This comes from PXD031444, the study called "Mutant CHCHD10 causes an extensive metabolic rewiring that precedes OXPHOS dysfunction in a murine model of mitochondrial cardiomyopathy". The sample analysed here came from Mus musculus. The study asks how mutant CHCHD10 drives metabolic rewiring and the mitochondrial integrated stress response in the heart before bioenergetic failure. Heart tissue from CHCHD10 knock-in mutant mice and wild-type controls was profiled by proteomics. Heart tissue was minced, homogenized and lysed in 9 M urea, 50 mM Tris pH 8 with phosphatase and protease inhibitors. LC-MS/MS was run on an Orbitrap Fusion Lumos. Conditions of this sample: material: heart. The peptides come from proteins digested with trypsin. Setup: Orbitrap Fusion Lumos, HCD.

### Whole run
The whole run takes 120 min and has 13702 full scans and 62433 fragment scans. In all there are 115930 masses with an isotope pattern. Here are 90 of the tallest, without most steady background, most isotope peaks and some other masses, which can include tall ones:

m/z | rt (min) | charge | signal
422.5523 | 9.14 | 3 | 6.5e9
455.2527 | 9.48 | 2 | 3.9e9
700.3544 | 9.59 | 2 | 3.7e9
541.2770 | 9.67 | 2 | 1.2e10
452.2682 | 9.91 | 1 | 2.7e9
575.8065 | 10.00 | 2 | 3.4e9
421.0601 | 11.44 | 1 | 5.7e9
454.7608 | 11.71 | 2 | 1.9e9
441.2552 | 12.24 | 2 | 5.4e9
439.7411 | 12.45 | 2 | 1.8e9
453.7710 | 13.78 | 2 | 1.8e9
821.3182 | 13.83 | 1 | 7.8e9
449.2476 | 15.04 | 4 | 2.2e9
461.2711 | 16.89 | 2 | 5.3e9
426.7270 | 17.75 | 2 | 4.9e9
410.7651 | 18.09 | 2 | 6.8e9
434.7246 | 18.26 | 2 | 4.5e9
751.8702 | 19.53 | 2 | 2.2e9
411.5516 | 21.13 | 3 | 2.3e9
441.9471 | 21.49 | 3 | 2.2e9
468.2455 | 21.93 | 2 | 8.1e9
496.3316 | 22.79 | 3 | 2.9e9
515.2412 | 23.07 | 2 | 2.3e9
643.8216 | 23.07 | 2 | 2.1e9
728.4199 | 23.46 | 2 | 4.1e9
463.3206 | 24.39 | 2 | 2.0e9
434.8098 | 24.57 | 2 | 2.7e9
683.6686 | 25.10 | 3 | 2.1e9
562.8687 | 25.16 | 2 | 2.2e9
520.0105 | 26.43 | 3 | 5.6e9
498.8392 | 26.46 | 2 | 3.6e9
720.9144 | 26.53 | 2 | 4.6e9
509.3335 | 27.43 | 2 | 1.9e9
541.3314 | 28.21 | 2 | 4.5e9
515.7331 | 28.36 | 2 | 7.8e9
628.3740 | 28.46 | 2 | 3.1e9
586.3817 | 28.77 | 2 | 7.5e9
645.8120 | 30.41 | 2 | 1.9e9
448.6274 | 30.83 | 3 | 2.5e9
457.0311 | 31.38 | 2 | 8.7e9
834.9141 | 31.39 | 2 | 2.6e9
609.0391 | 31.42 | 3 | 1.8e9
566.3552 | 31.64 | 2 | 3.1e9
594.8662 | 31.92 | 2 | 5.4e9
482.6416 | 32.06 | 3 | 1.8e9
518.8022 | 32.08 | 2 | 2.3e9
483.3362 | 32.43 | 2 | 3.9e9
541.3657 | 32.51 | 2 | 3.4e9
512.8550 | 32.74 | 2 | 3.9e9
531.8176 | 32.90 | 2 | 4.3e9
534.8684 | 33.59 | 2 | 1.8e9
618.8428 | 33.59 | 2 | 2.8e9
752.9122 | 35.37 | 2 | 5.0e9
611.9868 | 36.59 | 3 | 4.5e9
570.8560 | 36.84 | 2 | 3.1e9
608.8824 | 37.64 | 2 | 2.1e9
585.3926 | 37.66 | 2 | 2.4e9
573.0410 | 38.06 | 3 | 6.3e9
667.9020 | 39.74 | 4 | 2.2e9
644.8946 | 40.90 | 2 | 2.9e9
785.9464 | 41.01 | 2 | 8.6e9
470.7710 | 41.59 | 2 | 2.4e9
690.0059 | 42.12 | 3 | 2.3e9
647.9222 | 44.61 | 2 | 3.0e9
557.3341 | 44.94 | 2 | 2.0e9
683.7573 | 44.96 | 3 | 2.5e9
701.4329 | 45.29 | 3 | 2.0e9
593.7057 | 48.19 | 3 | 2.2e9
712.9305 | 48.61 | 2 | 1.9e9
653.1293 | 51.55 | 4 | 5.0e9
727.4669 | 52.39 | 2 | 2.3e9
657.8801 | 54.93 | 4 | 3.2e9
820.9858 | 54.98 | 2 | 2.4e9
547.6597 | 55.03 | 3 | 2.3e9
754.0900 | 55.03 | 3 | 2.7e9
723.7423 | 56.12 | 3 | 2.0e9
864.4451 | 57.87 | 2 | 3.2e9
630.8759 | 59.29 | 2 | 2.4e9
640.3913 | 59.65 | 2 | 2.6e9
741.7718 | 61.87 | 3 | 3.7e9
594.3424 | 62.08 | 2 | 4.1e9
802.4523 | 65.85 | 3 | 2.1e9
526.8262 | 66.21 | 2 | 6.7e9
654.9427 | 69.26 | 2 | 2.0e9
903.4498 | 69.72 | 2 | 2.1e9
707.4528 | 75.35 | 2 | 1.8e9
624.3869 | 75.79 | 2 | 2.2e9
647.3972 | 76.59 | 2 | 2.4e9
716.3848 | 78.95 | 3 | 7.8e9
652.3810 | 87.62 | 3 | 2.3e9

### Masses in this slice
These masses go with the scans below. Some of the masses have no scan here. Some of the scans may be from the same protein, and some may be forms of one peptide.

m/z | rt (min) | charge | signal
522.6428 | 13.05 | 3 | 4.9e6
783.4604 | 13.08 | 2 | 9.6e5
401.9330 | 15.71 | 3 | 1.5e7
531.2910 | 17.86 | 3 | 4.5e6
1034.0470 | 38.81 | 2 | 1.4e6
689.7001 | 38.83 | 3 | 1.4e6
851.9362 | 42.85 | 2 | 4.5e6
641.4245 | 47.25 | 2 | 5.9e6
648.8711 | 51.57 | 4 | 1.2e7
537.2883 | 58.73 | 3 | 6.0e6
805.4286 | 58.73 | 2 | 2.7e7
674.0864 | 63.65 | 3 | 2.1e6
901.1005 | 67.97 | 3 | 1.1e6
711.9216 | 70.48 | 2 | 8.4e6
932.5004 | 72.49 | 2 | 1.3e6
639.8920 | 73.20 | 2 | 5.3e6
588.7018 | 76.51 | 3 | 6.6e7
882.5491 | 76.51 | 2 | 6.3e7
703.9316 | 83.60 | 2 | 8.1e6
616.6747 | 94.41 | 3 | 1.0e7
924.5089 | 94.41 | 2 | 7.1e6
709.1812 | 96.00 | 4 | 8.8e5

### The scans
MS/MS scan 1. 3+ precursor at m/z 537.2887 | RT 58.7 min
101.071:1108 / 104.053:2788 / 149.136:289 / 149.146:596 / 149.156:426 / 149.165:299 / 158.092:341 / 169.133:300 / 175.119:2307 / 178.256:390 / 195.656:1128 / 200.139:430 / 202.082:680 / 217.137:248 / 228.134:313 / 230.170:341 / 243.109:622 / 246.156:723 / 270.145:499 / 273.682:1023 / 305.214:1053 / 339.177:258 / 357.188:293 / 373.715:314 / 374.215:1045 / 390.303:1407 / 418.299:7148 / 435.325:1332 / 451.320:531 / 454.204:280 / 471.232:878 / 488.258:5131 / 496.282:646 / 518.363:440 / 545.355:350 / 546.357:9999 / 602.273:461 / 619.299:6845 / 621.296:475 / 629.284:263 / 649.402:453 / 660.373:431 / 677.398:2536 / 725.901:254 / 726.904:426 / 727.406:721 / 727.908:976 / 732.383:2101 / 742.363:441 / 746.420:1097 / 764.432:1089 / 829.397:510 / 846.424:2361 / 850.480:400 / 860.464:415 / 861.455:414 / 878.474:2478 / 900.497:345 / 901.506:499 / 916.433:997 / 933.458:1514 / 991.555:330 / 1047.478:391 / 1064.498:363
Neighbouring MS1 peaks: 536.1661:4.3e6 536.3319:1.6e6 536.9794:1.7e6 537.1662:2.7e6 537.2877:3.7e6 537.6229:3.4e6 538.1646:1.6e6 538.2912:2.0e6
Leading candidate: [TMTpro]-IQMSNLMNQAR 0.99
Identified fragments: [(101.071, "imm(Q)"), (104.053, "imm(M)"), (158.092, "y1-NH3"), (175.119, "y1"), (200.139, "internal-NL-CO"), (202.082, "internal-SN"), (228.134, "internal-NL"), (243.109, "internal-NQ"), (246.156, "y2"), (305.214, "tag ion"), (357.188, "y3-NH3"), (374.215, "y3"), (390.303, "a1"), (418.299, "b1"), (471.232, "y4-NH3"), (488.258, "y4"), (518.363, "a2"), (546.357, "b2"), (602.273, "y5-NH3"), (619.299, "y5"), (649.402, "a3"), (660.373, "b3-NH3"), (677.398, "b3"), (732.383, "y6"), (746.420, "b4-H2O"), (764.432, "b4"), (829.397, "y7-NH3"), (846.424, "y7"), (850.480, "a5"), (860.464, "b5-H2O"), (861.455, "b5-NH3"), (878.474, "b5"), (916.433, "y8-NH3"), (933.458, "y8"), (991.555, "b6"), (1047.478, "y9-NH3"), (1064.498, "y9")]

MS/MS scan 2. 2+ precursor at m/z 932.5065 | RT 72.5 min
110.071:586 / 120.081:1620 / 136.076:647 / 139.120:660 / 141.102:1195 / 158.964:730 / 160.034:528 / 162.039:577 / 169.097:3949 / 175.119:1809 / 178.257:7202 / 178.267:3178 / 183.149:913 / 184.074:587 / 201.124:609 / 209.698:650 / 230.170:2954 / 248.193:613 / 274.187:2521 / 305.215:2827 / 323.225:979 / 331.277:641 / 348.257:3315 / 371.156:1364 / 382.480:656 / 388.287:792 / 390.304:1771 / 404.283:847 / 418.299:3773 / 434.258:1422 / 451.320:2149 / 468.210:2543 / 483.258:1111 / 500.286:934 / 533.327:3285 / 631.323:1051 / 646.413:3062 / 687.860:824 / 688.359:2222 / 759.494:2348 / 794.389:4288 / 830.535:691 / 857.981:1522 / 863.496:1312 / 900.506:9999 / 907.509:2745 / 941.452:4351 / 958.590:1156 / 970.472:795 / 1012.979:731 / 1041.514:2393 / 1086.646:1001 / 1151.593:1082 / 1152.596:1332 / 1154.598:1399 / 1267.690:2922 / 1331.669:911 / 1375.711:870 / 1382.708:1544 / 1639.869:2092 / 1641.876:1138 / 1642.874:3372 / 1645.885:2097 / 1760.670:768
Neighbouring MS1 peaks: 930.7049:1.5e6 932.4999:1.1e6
Leading candidate: [TMTpro]-LDLIAQQM[Oxidation]MPEVR 0.95
Identified fragments: [(175.119, "y1"), (274.187, "y2"), (305.215, "tag ion"), (390.304, "a1"), (418.299, "b1"), (483.258, "y4-NH3"), (500.286, "y4"), (533.327, "b2"), (631.323, "y5"), (646.413, "b3"), (759.494, "b4"), (830.535, "b5"), (900.506, "precursor-CH4SO++"), (958.590, "b6"), (970.472, "y8-CH4SO"), (1041.514, "y9-CH4SO"), (1086.646, "b7"), (1154.598, "y10-CH4SO"), (1267.690, "y11-CH4SO"), (1382.708, "y12-CH4SO")]

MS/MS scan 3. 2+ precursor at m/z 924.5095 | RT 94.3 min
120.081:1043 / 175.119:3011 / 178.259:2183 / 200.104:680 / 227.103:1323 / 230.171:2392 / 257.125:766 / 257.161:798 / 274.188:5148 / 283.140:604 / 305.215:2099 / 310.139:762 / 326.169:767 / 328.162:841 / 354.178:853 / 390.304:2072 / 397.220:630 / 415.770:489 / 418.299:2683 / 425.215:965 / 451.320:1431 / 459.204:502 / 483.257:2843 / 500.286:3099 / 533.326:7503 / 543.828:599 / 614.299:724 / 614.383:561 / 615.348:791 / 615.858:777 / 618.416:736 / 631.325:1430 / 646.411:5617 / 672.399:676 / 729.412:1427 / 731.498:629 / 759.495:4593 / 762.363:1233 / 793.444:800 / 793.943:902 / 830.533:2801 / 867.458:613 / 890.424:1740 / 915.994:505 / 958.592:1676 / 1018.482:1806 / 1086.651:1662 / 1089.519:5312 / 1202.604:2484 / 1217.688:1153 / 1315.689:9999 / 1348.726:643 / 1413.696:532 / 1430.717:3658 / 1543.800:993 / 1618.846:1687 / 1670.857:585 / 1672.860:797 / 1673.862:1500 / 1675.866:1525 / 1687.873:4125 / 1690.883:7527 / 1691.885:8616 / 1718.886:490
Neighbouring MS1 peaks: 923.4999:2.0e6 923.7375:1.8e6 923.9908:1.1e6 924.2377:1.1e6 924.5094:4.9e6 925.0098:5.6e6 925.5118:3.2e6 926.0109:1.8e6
Against scan 2, this peptide measures about 15.99 Da lighter. Shared peaks include that scan's b4, b5, b6, b7, y1, y2, y4 and y5.
Leading candidate: [TMTpro]-LDLIAQQMMPEVR 0.99
Identified fragments: [(175.119, "y1"), (200.104, "internal-AQ"), (227.103, "internal-PE"), (257.125, "internal-QQ"), (257.161, "y2-NH3"), (274.188, "y2"), (305.215, "tag ion"), (326.169, "internal-PEV"), (328.162, "internal-AQQ"), (390.304, "a1"), (418.299, "b1"), (459.204, "internal-AQQM"), (483.257, "y4-NH3"), (500.286, "y4"), (533.326, "b2"), (614.299, "y5-NH3"), (618.416, "a3"), (631.325, "y5"), (646.411, "b3"), (731.498, "a4"), (759.495, "b4"), (762.363, "y6"), (830.533, "b5"), (890.424, "y7"), (915.994, "precursor-NH3++"), (958.592, "b6"), (1018.482, "y8"), (1086.651, "b7"), (1089.519, "y9"), (1202.604, "y10"), (1217.688, "b8"), (1315.689, "y11"), (1348.726, "b9"), (1413.696, "y12-NH3"), (1430.717, "y12")]

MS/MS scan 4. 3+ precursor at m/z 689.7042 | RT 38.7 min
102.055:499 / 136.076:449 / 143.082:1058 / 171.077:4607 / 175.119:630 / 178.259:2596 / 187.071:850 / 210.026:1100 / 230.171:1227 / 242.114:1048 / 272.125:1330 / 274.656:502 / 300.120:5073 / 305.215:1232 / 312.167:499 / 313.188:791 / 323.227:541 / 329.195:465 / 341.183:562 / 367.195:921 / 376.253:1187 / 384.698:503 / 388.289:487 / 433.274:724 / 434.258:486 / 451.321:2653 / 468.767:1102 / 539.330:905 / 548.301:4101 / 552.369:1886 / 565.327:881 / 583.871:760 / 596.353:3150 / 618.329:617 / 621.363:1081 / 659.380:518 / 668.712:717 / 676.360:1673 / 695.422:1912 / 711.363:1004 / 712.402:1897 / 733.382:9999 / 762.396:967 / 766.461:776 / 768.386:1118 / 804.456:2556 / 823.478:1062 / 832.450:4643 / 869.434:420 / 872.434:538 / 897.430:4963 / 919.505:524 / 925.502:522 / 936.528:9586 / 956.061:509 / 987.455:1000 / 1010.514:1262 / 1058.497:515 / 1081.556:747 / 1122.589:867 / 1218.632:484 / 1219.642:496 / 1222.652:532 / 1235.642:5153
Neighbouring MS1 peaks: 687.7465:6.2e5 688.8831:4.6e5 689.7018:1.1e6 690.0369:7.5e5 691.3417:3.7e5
Leading candidate: [TMTpro]-AGDQGVP[Oxidation]GEP[Oxidation]GAVGPLGPR 0.40
Identified fragments: [(102.055, "imm(E)"), (143.082, "internal-P[Oxidation]G-CO"), (171.077, "internal-P[Oxidation]G"), (175.119, "y1"), (187.071, "internal-GE"), (242.114, "internal-P[Oxidation]GA"), (300.120, "internal-P[Oxidation]GE"), (305.215, "tag ion"), (312.167, "y3-NH3"), (329.195, "y3"), (341.183, "internal-P[Oxidation]GAV"), (376.253, "b1"), (433.274, "b2"), (468.767, "y10++"), (539.330, "y5"), (548.301, "b3"), (596.353, "y6"), (618.329, "y13++"), (676.360, "b4"), (695.422, "y7"), (733.382, "b5"), (766.461, "y8"), (804.456, "a6"), (823.478, "y9"), (832.450, "b6"), (919.505, "y10-NH3"), (936.528, "y10"), (1122.589, "y12"), (1235.642, "y13")]

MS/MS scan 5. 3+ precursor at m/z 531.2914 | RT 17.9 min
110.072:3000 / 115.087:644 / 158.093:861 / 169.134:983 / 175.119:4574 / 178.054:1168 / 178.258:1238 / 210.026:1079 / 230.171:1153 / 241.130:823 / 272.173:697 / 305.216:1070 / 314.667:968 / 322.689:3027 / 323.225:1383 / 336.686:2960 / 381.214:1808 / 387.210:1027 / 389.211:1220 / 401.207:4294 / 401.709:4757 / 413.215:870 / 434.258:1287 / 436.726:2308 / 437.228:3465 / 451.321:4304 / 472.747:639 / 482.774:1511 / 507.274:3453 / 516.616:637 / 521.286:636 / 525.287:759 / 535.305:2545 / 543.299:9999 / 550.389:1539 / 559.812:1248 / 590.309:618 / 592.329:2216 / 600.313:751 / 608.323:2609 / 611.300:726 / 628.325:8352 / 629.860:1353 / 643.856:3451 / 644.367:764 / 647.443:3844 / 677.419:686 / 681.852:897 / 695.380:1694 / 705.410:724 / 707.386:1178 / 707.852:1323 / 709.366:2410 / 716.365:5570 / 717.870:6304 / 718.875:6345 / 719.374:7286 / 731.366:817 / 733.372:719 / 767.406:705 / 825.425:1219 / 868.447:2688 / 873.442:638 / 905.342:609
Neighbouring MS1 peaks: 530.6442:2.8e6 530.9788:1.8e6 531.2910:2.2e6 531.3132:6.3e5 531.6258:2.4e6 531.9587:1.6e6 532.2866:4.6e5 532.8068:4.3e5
Leading candidate: [TMTpro]-SDTVTRPGPAMR 0.99
Identified fragments: [(158.093, "y1-NH3"), (175.119, "y1"), (305.216, "tag ion"), (314.667, "y6++"), (482.774, "b6++"), (507.274, "b2"), (525.287, "precursor-H2O+++"), (543.299, "y10++"), (559.812, "b8++"), (590.309, "b3-H2O"), (608.323, "b3"), (611.300, "y6-NH3"), (628.325, "y6"), (643.856, "b10++"), (707.386, "b4"), (767.406, "y7-NH3"), (868.447, "y8-NH3")]

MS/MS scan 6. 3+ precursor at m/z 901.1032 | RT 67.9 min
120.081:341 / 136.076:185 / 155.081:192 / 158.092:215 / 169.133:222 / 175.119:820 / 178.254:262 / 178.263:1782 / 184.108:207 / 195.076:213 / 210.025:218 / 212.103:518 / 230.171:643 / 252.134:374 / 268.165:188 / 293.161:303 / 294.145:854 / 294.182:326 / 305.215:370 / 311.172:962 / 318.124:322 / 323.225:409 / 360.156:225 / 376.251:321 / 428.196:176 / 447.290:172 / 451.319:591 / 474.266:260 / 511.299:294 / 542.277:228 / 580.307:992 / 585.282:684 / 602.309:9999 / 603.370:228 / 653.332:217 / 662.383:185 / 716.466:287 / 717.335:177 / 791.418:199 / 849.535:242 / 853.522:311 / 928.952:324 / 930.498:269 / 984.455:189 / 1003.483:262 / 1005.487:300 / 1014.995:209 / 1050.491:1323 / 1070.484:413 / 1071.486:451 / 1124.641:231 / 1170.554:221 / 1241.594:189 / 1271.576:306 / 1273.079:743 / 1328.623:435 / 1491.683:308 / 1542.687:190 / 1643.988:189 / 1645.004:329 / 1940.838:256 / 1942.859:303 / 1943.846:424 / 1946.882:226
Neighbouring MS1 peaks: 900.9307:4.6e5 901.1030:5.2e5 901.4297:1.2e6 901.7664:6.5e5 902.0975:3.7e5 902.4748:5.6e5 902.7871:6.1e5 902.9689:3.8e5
Leading candidate: [TMTpro]-AASGAERPDFC[Carbamidomethyl]FLEEDPGLC[Carbamidomethyl]R 0.90
Identified fragments: [(120.081, "imm(F)"), (155.081, "internal-PG"), (158.092, "y1-NH3"), (175.119, "y1"), (268.165, "internal-PGL"), (305.215, "tag ion"), (318.124, "y2-NH3"), (360.156, "internal-PDF"), (376.251, "b1"), (428.196, "internal-PGLC[Carbamidomethyl]"), (447.290, "b2"), (474.266, "b7++"), (580.307, "b9++"), (585.282, "y5-NH3"), (602.309, "y5"), (662.383, "b5"), (717.335, "y6"), (791.418, "b6"), (930.498, "b7-NH3"), (984.455, "b15-NH3++"), (1050.491, "b16++"), (1070.484, "y9-H2O"), (1071.486, "y9-NH3"), (1542.687, "y12")]

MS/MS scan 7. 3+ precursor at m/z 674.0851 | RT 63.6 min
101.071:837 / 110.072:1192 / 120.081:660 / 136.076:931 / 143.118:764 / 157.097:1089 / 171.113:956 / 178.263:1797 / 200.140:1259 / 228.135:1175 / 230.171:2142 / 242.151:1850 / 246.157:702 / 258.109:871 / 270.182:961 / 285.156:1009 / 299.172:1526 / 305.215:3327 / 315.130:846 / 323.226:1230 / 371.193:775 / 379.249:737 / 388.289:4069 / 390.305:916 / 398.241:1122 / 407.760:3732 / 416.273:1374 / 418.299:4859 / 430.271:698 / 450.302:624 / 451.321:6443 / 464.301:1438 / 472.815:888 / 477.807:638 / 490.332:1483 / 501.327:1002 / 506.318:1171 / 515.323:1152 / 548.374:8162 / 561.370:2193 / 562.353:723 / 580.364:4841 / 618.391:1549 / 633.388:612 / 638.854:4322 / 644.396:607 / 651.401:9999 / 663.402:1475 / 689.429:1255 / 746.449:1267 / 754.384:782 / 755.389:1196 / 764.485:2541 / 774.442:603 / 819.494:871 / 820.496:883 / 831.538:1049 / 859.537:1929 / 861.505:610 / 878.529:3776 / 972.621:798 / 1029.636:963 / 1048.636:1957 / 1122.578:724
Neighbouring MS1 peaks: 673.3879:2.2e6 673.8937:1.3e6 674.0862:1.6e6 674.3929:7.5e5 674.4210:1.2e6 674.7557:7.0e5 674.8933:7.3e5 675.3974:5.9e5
Leading candidate: AGK[TMTpro]QGLLGINIAEK[TMTpro] 0.99
Identified fragments: [(101.071, "a2"), (285.156, "internal-GIN"), (299.172, "internal-QGL"), (305.215, "tag ion"), (398.241, "internal-LGIN"), (430.271, "b6++"), (451.321, "y1"), (477.807, "b7-H2O++"), (506.318, "b8-H2O++"), (515.323, "b8++"), (561.370, "b3"), (562.353, "y2-H2O"), (580.364, "y2"), (618.391, "internal-GK[TMTpro]Q"), (633.388, "y3-H2O"), (651.401, "y3"), (689.429, "b4"), (746.449, "b5"), (764.485, "y4"), (831.538, "a6"), (859.537, "b6"), (861.505, "y5-NH3"), (878.529, "y5"), (972.621, "b7"), (1029.636, "b8"), (1048.636, "y7")]

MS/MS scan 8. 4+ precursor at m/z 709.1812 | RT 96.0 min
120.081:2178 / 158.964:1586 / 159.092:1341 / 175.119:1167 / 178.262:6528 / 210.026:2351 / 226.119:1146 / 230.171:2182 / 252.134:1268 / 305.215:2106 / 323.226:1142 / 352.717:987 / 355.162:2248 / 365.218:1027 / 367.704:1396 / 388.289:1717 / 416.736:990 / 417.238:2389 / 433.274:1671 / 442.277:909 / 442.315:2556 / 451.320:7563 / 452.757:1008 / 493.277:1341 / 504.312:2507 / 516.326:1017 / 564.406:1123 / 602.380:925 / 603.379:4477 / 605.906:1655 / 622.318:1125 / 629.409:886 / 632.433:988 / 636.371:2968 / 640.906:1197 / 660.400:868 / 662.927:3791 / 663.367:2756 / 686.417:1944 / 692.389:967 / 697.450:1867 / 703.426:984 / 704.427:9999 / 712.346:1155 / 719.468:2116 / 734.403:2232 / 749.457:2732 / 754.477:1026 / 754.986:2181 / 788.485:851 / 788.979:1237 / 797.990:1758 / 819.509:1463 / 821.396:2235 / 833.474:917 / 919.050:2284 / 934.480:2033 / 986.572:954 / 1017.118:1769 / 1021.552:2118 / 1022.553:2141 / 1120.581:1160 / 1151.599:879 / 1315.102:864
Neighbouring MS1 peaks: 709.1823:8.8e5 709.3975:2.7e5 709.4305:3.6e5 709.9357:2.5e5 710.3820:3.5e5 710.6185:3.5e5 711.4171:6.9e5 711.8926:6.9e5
Leading candidate: [TMTpro]-QAVTPPGLQEAINDLVK[TMTpro]K[TMTpro] 0.99
Identified fragments: [(252.134, "internal-PPG"), (305.215, "tag ion"), (365.218, "internal-PPGL"), (433.274, "b1"), (442.315, "y2++"), (451.320, "y1"), (493.277, "internal-PPGLQ"), (504.312, "b2"), (603.379, "b3"), (605.906, "y5++"), (622.318, "internal-PPGLQE"), (662.927, "y6++"), (686.417, "b4-H2O"), (704.427, "b4"), (719.468, "y7++"), (754.986, "y8++"), (819.509, "y9++"), (1017.118, "y13++")]

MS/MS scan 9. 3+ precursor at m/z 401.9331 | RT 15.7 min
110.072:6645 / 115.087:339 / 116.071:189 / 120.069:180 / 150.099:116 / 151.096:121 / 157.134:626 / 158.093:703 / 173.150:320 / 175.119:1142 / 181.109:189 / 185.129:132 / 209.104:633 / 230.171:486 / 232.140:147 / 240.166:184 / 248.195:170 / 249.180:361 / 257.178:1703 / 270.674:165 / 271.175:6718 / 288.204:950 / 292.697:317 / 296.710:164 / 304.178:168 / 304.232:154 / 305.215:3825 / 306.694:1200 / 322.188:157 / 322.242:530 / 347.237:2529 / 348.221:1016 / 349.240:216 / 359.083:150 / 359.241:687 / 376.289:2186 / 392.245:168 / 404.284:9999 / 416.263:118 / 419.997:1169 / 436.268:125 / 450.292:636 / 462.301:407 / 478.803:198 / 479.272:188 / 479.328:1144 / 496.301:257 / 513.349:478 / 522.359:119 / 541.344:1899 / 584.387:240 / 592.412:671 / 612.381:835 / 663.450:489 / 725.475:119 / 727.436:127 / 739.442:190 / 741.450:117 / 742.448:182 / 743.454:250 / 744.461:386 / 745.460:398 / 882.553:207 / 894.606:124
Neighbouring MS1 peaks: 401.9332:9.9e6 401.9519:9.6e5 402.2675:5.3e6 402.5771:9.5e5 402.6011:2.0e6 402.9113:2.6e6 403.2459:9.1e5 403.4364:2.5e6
Leading candidate: no confident match

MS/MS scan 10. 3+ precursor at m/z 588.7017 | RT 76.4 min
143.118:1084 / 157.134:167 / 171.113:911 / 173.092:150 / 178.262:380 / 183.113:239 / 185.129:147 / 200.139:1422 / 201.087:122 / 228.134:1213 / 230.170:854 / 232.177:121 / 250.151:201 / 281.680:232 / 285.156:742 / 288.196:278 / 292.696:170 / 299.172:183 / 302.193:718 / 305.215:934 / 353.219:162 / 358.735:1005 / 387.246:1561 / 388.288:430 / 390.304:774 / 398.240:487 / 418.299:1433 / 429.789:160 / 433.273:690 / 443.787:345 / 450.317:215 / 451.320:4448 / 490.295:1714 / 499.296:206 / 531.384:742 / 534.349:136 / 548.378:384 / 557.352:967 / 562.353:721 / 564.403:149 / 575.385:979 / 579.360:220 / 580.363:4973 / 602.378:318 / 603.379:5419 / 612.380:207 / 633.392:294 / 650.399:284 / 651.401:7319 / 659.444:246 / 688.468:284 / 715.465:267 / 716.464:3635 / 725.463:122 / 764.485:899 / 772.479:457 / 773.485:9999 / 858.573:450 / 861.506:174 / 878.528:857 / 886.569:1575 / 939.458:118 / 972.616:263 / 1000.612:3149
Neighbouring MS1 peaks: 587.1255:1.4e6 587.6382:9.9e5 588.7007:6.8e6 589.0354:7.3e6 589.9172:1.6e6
Compared with scan 7, this peptide measures about 256.15 Da lighter. The peaks in common include that scan's y1, y2, y3, y4 and y5. Moved by the same mass: scan 7's b4 to 433.273 (b1 here), b5 to 490.295 (b2 here), b6 to 603.379 (b3 here), b7 to 716.464 (b4 here), b8 to 773.485 (b5 here).
Leading candidate: [TMTpro]-QGLLGINIAEK[TMTpro] 0.99
Identified fragments: [(143.118, "internal-GL-CO"), (157.134, "internal-IA-CO"), (171.113, "internal-GL"), (173.092, "internal-AE-CO"), (185.129, "internal-IA"), (200.139, "internal-IN-CO"), (201.087, "internal-AE"), (228.134, "internal-IN"), (281.680, "y2-H2O++"), (285.156, "internal-GIN"), (299.172, "internal-NIA"), (305.215, "tag ion"), (398.240, "internal-LGIN"), (433.273, "b1"), (451.320, "y1"), (490.295, "b2"), (562.353, "y2-H2O"), (575.385, "a3"), (580.363, "y2"), (603.379, "b3"), (633.392, "y3-H2O"), (651.401, "y3"), (688.468, "a4"), (716.464, "b4"), (764.485, "y4"), (773.485, "b5"), (858.573, "a6"), (861.506, "y5-NH3"), (878.528, "y5"), (886.569, "b6"), (972.616, "a7"), (1000.612, "b7")]

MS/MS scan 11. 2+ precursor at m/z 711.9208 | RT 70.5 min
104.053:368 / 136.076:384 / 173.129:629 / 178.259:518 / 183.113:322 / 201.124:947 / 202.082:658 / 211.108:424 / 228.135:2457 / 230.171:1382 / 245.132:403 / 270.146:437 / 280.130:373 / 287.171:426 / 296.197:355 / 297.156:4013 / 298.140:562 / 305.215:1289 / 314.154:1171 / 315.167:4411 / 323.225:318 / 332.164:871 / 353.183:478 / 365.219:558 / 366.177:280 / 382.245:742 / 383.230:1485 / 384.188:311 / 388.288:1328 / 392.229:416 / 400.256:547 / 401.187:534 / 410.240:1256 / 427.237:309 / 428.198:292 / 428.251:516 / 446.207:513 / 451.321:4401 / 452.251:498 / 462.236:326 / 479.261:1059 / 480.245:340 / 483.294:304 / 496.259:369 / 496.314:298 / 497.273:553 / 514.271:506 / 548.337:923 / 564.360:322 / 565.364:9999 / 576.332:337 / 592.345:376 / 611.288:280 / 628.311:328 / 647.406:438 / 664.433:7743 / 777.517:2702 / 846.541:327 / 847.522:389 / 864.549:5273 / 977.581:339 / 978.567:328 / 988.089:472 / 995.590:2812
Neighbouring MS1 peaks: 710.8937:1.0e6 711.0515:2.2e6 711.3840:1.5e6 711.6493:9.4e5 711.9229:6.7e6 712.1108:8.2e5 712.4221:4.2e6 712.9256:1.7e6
Leading candidate: LNSLMSLVNK[TMTpro] 0.99
Identified fragments: [(104.053, "imm(M)"), (173.129, "internal-SL-CO"), (183.113, "internal-SL-H2O"), (201.124, "internal-SL"), (202.082, "internal-NS"), (211.108, "b2-NH3"), (228.135, "b2"), (245.132, "internal-LM"), (287.171, "a3"), (297.156, "b3-H2O"), (298.140, "b3-NH3"), (305.215, "tag ion"), (314.154, "internal-SLM-H2O"), (315.167, "b3"), (332.164, "internal-SLM"), (400.256, "a4"), (410.240, "b4-H2O"), (428.251, "b4"), (446.207, "internal-NSLM"), (451.321, "y1"), (548.337, "y2-NH3"), (565.364, "y2"), (628.311, "b6-H2O"), (647.406, "y3-NH3"), (664.433, "y3"), (777.517, "y4"), (846.541, "y5-H2O"), (847.522, "y5-NH3"), (864.549, "y5"), (977.581, "y6-H2O"), (978.567, "y6-NH3"), (995.590, "y6")]

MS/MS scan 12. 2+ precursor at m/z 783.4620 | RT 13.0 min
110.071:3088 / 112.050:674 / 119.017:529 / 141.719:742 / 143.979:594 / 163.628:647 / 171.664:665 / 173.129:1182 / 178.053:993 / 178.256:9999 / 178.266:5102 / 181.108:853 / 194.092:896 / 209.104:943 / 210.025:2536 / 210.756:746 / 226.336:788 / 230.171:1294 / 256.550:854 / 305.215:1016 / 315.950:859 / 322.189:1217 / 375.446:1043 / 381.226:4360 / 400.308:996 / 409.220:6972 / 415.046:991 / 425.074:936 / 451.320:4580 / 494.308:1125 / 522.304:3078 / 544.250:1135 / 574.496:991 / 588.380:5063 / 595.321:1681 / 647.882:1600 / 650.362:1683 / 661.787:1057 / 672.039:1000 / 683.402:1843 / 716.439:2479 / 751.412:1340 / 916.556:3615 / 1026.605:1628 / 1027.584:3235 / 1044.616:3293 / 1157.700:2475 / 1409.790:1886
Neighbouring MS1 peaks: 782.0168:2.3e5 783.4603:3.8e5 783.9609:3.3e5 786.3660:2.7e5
Leading candidate: TVAHIQTVQHK[TMTpro] 0.99
Identified fragments: [(110.071, "imm(H)"), (173.129, "a2"), (181.108, "internal-AH-CO"), (209.104, "internal-AH"), (305.215, "tag ion"), (322.189, "internal-AHI"), (381.226, "a4"), (409.220, "b4"), (451.320, "y1"), (494.308, "a5"), (522.304, "b5"), (588.380, "y2"), (647.882, "y8++"), (650.362, "b6"), (683.402, "y9++"), (716.439, "y3"), (751.412, "b7"), (916.556, "y5"), (1026.605, "y6-H2O"), (1027.584, "y6-NH3"), (1044.616, "y6"), (1157.700, "y7")]

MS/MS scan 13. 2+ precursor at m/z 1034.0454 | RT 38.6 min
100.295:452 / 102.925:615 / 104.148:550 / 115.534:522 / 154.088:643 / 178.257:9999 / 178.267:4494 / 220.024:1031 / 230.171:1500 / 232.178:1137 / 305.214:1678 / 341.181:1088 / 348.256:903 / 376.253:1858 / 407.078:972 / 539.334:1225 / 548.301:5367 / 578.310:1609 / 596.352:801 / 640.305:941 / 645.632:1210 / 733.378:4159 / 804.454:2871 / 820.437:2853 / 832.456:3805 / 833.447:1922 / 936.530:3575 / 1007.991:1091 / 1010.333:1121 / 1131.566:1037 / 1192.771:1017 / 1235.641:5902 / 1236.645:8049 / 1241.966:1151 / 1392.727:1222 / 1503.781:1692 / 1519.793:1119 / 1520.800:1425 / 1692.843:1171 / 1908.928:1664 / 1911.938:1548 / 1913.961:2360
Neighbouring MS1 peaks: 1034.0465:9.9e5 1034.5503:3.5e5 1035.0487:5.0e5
Leading candidate: [TMTpro]-AGDQGVP[Oxidation]GEP[Oxidation]GAVGPLGPR 0.40
Identified fragments: [(305.214, "tag ion"), (341.181, "internal-P[Oxidation]GAV"), (348.256, "a1"), (376.253, "b1"), (539.334, "y5"), (548.301, "b3"), (596.352, "y6"), (733.378, "b5"), (804.454, "a6"), (832.456, "b6"), (936.530, "y10"), (1131.566, "b9"), (1235.641, "y13"), (1236.645, "y13 isotope"), (1519.793, "y16"), (1520.800, "y16 isotope")]

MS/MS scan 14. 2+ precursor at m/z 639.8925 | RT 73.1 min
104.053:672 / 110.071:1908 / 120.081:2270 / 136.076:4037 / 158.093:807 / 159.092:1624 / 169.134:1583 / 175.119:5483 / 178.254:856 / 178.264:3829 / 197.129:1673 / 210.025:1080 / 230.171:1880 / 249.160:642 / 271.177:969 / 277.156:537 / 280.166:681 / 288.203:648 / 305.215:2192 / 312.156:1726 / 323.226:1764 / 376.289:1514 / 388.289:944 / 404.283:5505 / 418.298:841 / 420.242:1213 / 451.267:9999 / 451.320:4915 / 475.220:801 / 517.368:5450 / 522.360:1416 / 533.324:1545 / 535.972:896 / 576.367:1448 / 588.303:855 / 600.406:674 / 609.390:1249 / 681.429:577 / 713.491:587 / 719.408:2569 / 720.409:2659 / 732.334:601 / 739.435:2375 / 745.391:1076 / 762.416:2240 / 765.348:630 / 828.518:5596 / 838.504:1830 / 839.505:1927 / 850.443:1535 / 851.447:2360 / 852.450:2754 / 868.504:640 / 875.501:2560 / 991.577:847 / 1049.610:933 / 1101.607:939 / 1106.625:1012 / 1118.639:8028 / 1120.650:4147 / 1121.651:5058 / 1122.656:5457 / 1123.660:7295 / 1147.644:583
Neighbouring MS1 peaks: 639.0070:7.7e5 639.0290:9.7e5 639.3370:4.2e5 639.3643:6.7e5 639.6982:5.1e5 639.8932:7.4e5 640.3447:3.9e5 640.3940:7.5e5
Leading candidate: [TMTpro]-VLPVDYLR 0.99
Identified fragments: [(136.076, "imm(Y)"), (158.093, "y1-NH3"), (175.119, "y1"), (271.177, "y2-NH3"), (288.203, "y2"), (305.215, "tag ion"), (312.156, "internal-PVD"), (376.289, "a1"), (404.283, "b1"), (451.267, "y3"), (475.220, "internal-PVDY"), (517.368, "b2"), (588.303, "internal-PVDYL"), (713.491, "b4"), (745.391, "y6-NH3"), (762.416, "y6"), (828.518, "b5"), (875.501, "y7"), (991.577, "b6")]
Another precursor seems to contribute: [TMTpro]-DIWMPVTSASAK[TMTpro]/3 at m/z 638.70, with y1 451.320, y2 522.360, b2 533.324, y3 609.390, b3 719.408, b4 850.443, y6 868.504

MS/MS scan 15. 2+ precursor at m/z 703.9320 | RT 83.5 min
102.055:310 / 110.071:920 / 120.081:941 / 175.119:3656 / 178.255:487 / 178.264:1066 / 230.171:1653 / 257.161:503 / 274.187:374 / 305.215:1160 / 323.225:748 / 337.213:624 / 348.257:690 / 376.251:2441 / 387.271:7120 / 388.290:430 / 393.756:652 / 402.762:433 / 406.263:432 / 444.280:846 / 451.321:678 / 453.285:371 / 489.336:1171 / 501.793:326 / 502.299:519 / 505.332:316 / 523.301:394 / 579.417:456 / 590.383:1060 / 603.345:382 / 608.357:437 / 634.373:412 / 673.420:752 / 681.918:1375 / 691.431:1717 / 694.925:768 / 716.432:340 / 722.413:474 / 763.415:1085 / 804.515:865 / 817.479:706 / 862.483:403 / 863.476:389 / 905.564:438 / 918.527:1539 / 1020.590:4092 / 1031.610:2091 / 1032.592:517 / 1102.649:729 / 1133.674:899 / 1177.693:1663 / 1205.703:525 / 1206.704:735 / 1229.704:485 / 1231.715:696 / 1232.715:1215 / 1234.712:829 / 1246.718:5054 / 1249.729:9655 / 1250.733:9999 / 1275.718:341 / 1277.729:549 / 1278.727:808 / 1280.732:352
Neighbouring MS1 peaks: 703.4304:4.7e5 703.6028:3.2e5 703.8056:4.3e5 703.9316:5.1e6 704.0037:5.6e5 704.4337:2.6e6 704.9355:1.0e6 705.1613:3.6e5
Leading candidate: [TMTpro]-ALTTITDLVR 0.99
Identified fragments: [(175.119, "y1"), (257.161, "y2-NH3"), (274.187, "y2"), (305.215, "tag ion"), (348.257, "a1"), (376.251, "b1"), (387.271, "y3"), (489.336, "b2"), (502.299, "y4"), (590.383, "b3"), (603.345, "y5"), (673.420, "b4-H2O"), (691.431, "b4"), (694.925, "precursor-H2O++"), (716.432, "y6"), (804.515, "b5"), (817.479, "y7"), (905.564, "b6"), (918.527, "y8"), (1020.590, "b7"), (1031.610, "y9"), (1133.674, "b8")]

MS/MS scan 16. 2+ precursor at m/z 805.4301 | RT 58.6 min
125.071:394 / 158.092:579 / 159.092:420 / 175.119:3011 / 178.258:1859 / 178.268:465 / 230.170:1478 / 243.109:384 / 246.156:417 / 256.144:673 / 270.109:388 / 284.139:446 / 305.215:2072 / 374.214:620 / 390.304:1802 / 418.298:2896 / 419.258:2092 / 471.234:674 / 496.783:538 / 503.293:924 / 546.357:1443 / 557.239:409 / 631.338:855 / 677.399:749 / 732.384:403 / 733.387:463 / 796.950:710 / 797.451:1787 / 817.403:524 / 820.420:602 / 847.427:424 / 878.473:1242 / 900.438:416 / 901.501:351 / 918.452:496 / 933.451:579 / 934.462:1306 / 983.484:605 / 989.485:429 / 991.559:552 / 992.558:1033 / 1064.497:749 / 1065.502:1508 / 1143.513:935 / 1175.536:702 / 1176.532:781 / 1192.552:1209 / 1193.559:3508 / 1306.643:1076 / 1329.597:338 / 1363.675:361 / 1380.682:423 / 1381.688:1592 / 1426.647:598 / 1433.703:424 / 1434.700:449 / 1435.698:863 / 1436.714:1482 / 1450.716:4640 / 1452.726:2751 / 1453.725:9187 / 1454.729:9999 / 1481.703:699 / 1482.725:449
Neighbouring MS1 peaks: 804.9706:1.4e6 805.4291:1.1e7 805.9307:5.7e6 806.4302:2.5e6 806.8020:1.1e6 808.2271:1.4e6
The same neutral mass as scan 1, in a different charge state and at about the same time. Recurring here: scan 1's b5, b6, y1, y2, y3, y6, y8 and y9.
Leading candidate: [TMTpro]-IQMSNLMNQAR 0.99
Identified fragments: [(158.092, "y1-NH3"), (175.119, "y1"), (246.156, "y2"), (305.215, "tag ion"), (374.214, "y3"), (390.304, "a1"), (418.298, "b1"), (471.234, "y4-NH3"), (546.357, "b2"), (677.399, "b3"), (732.384, "y6"), (878.473, "b5"), (933.451, "y8"), (991.559, "b6"), (1064.497, "y9"), (1175.536, "y10-NH3"), (1176.532, "y10-NH3 isotope"), (1192.552, "y10")]
Another precursor seems to contribute: [TMTpro]-NPDGETAPWC[Carbamidomethyl]YTTDSQLR/3 at m/z 805.71, with y4 503.293, b3 631.338, b5 817.403, y7 820.420, b6 918.452, y8 983.484, b7 989.485, y9 1143.513, y10 1329.597, y11 1426.647

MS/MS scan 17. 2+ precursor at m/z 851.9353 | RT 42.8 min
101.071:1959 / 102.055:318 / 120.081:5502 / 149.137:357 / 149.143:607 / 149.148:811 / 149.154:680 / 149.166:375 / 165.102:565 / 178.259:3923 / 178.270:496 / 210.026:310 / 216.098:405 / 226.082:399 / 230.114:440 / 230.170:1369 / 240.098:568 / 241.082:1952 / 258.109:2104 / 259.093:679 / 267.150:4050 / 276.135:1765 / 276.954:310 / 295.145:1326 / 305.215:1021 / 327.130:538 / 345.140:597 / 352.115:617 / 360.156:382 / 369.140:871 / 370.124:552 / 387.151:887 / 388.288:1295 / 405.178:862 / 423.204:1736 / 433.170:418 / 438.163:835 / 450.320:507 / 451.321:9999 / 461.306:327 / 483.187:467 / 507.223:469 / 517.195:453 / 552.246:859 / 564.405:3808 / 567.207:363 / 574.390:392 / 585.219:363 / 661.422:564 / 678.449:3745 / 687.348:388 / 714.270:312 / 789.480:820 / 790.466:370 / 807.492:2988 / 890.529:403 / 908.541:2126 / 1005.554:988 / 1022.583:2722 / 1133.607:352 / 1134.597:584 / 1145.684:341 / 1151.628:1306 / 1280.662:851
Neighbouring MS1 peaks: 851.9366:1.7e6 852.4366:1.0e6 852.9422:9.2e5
Leading candidate: FFQEENTENLK[TMTpro] 0.99
Identified fragments: [(101.071, "imm(Q)"), (102.055, "imm(E)"), (120.081, "imm(F)"), (216.098, "internal-NT"), (230.114, "internal-QE-CO"), (240.098, "internal-QE-H2O"), (241.082, "internal-EE-H2O"), (258.109, "internal-QE"), (259.093, "internal-EE"), (267.150, "a2"), (276.135, "internal-FQ"), (295.145, "b2"), (305.215, "tag ion"), (327.130, "internal-ENT-H2O"), (345.140, "internal-ENT"), (369.140, "internal-QEE-H2O"), (387.151, "internal-QEE"), (405.178, "internal-FQE"), (423.204, "b3"), (451.321, "y1"), (552.246, "b4"), (564.405, "y2"), (661.422, "y3-NH3"), (678.449, "y3"), (789.480, "y4-H2O"), (790.466, "y4-NH3"), (807.492, "y4"), (890.529, "y5-H2O"), (908.541, "y5"), (1005.554, "y6-NH3"), (1022.583, "y6"), (1133.607, "y7-H2O"), (1134.597, "y7-NH3"), (1151.628, "y7"), (1280.662, "y8")]

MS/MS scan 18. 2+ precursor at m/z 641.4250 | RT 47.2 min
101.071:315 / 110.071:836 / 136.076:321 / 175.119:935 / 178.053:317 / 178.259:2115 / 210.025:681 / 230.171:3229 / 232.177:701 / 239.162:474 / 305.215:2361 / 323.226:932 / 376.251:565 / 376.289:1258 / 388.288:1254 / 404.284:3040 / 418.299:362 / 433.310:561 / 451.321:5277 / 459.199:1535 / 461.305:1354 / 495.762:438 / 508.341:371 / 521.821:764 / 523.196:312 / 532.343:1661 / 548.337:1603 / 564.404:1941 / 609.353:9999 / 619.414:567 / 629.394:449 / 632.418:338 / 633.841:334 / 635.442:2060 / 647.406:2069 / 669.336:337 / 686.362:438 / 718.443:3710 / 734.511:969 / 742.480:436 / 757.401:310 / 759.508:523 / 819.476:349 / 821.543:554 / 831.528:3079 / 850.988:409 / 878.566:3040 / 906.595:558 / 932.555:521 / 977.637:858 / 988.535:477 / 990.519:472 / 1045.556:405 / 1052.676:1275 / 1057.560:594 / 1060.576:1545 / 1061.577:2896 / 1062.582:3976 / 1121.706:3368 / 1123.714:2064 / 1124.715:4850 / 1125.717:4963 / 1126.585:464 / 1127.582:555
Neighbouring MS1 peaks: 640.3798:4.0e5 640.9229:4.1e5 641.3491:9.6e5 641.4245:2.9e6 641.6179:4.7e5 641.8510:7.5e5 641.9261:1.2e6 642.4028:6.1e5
Leading candidate: [TMTpro]-VGSVAIK[TMTpro] 0.90
Identified fragments: [(305.215, "tag ion"), (376.289, "a1"), (404.284, "b1"), (433.310, "a2"), (451.321, "y1"), (461.305, "b2"), (548.337, "b3"), (564.404, "y2"), (619.414, "a4"), (629.394, "b4-H2O"), (632.418, "precursor-H2O++"), (635.442, "y3"), (647.406, "b4"), (718.443, "b5"), (734.511, "y4"), (821.543, "y5"), (831.528, "b6"), (878.566, "y6")]

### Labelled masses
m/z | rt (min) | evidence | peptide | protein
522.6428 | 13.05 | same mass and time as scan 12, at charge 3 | TVAHIQTVQHK[TMTpro] | Acadl
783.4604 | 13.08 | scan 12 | TVAHIQTVQHK[TMTpro] | Acadl
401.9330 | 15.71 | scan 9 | no label | -
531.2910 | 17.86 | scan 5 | [TMTpro]-SDTVTRPGPAMR | Tha1
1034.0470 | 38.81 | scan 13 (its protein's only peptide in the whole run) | [TMTpro]-AGDQGVP[Oxidation]GEP[Oxidation]GAVGPLGPR (only a guess) | Col5a2, if the peptide is right (rests on one peptide)
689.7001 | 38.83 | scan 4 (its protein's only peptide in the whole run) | [TMTpro]-AGDQGVP[Oxidation]GEP[Oxidation]GAVGPLGPR (only a guess) | Col5a2, if the peptide is right (rests on one peptide)
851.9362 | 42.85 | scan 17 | FFQEENTENLK[TMTpro] | Psmd12
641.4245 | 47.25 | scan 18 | [TMTpro]-VGSVAIK[TMTpro] | Smpd1
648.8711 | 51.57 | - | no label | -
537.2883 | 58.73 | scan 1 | [TMTpro]-IQMSNLMNQAR | Atp6v1e1
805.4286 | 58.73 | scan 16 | [TMTpro]-IQMSNLMNQAR | Atp6v1e1
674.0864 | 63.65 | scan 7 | AGK[TMTpro]QGLLGINIAEK[TMTpro] | Acadl
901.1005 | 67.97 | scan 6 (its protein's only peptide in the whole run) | [TMTpro]-AASGAERPDFC[Carbamidomethyl]FLEEDPGLC[Carbamidomethyl]R | Tfpi (rests on one peptide)
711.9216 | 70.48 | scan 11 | LNSLMSLVNK[TMTpro] | Psmd12
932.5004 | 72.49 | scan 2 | [TMTpro]-LDLIAQQM[Oxidation]MPEVR | Atp6v1e1
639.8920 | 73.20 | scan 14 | [TMTpro]-VLPVDYLR | Tha1
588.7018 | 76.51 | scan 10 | [TMTpro]-QGLLGINIAEK[TMTpro] | Acadl
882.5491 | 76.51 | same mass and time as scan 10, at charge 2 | [TMTpro]-QGLLGINIAEK[TMTpro] | Acadl
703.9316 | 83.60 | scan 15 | [TMTpro]-ALTTITDLVR | Smpd1
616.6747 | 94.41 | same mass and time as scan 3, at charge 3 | [TMTpro]-LDLIAQQMMPEVR | Atp6v1e1
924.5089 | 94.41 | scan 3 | [TMTpro]-LDLIAQQMMPEVR | Atp6v1e1
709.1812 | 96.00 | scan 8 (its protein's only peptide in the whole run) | [TMTpro]-QAVTPPGLQEAINDLVK[TMTpro]K[TMTpro] | Pgm3 (rests on one peptide)

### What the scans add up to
- Scans 1, 2, 3 and 16: 2 peptides of V-type proton ATPase subunit E 1 (Atp6v1e1, P50518). These scans cover residues 70-80 and 200-212 of its 226 residues.
- Scans 5 and 14: 2 peptides of L-threonine aldolase (Tha1, Q6XPS7). These scans cover residues 45-56 and 188-195 of its 400 residues.
- Scans 7, 10 and 12: 3 peptides of Long-chain specific acyl-CoA dehydrogenase, mitochondrial (Acadl, P51174). These scans cover residues 93-106 and 323-333 of its 430 residues.
- Scans 11 and 17: 2 peptides of 26S proteasome non-ATPase regulatory subunit 12 (Psmd12, Q9D8W5). These scans cover residues 213-223 and 432-441 of its 456 residues.
- Scans 15 and 18: 2 peptides of Sphingomyelin phosphodiesterase (Smpd1, Q04519). These scans cover residues 110-116 and 293-302 of its 627 residues.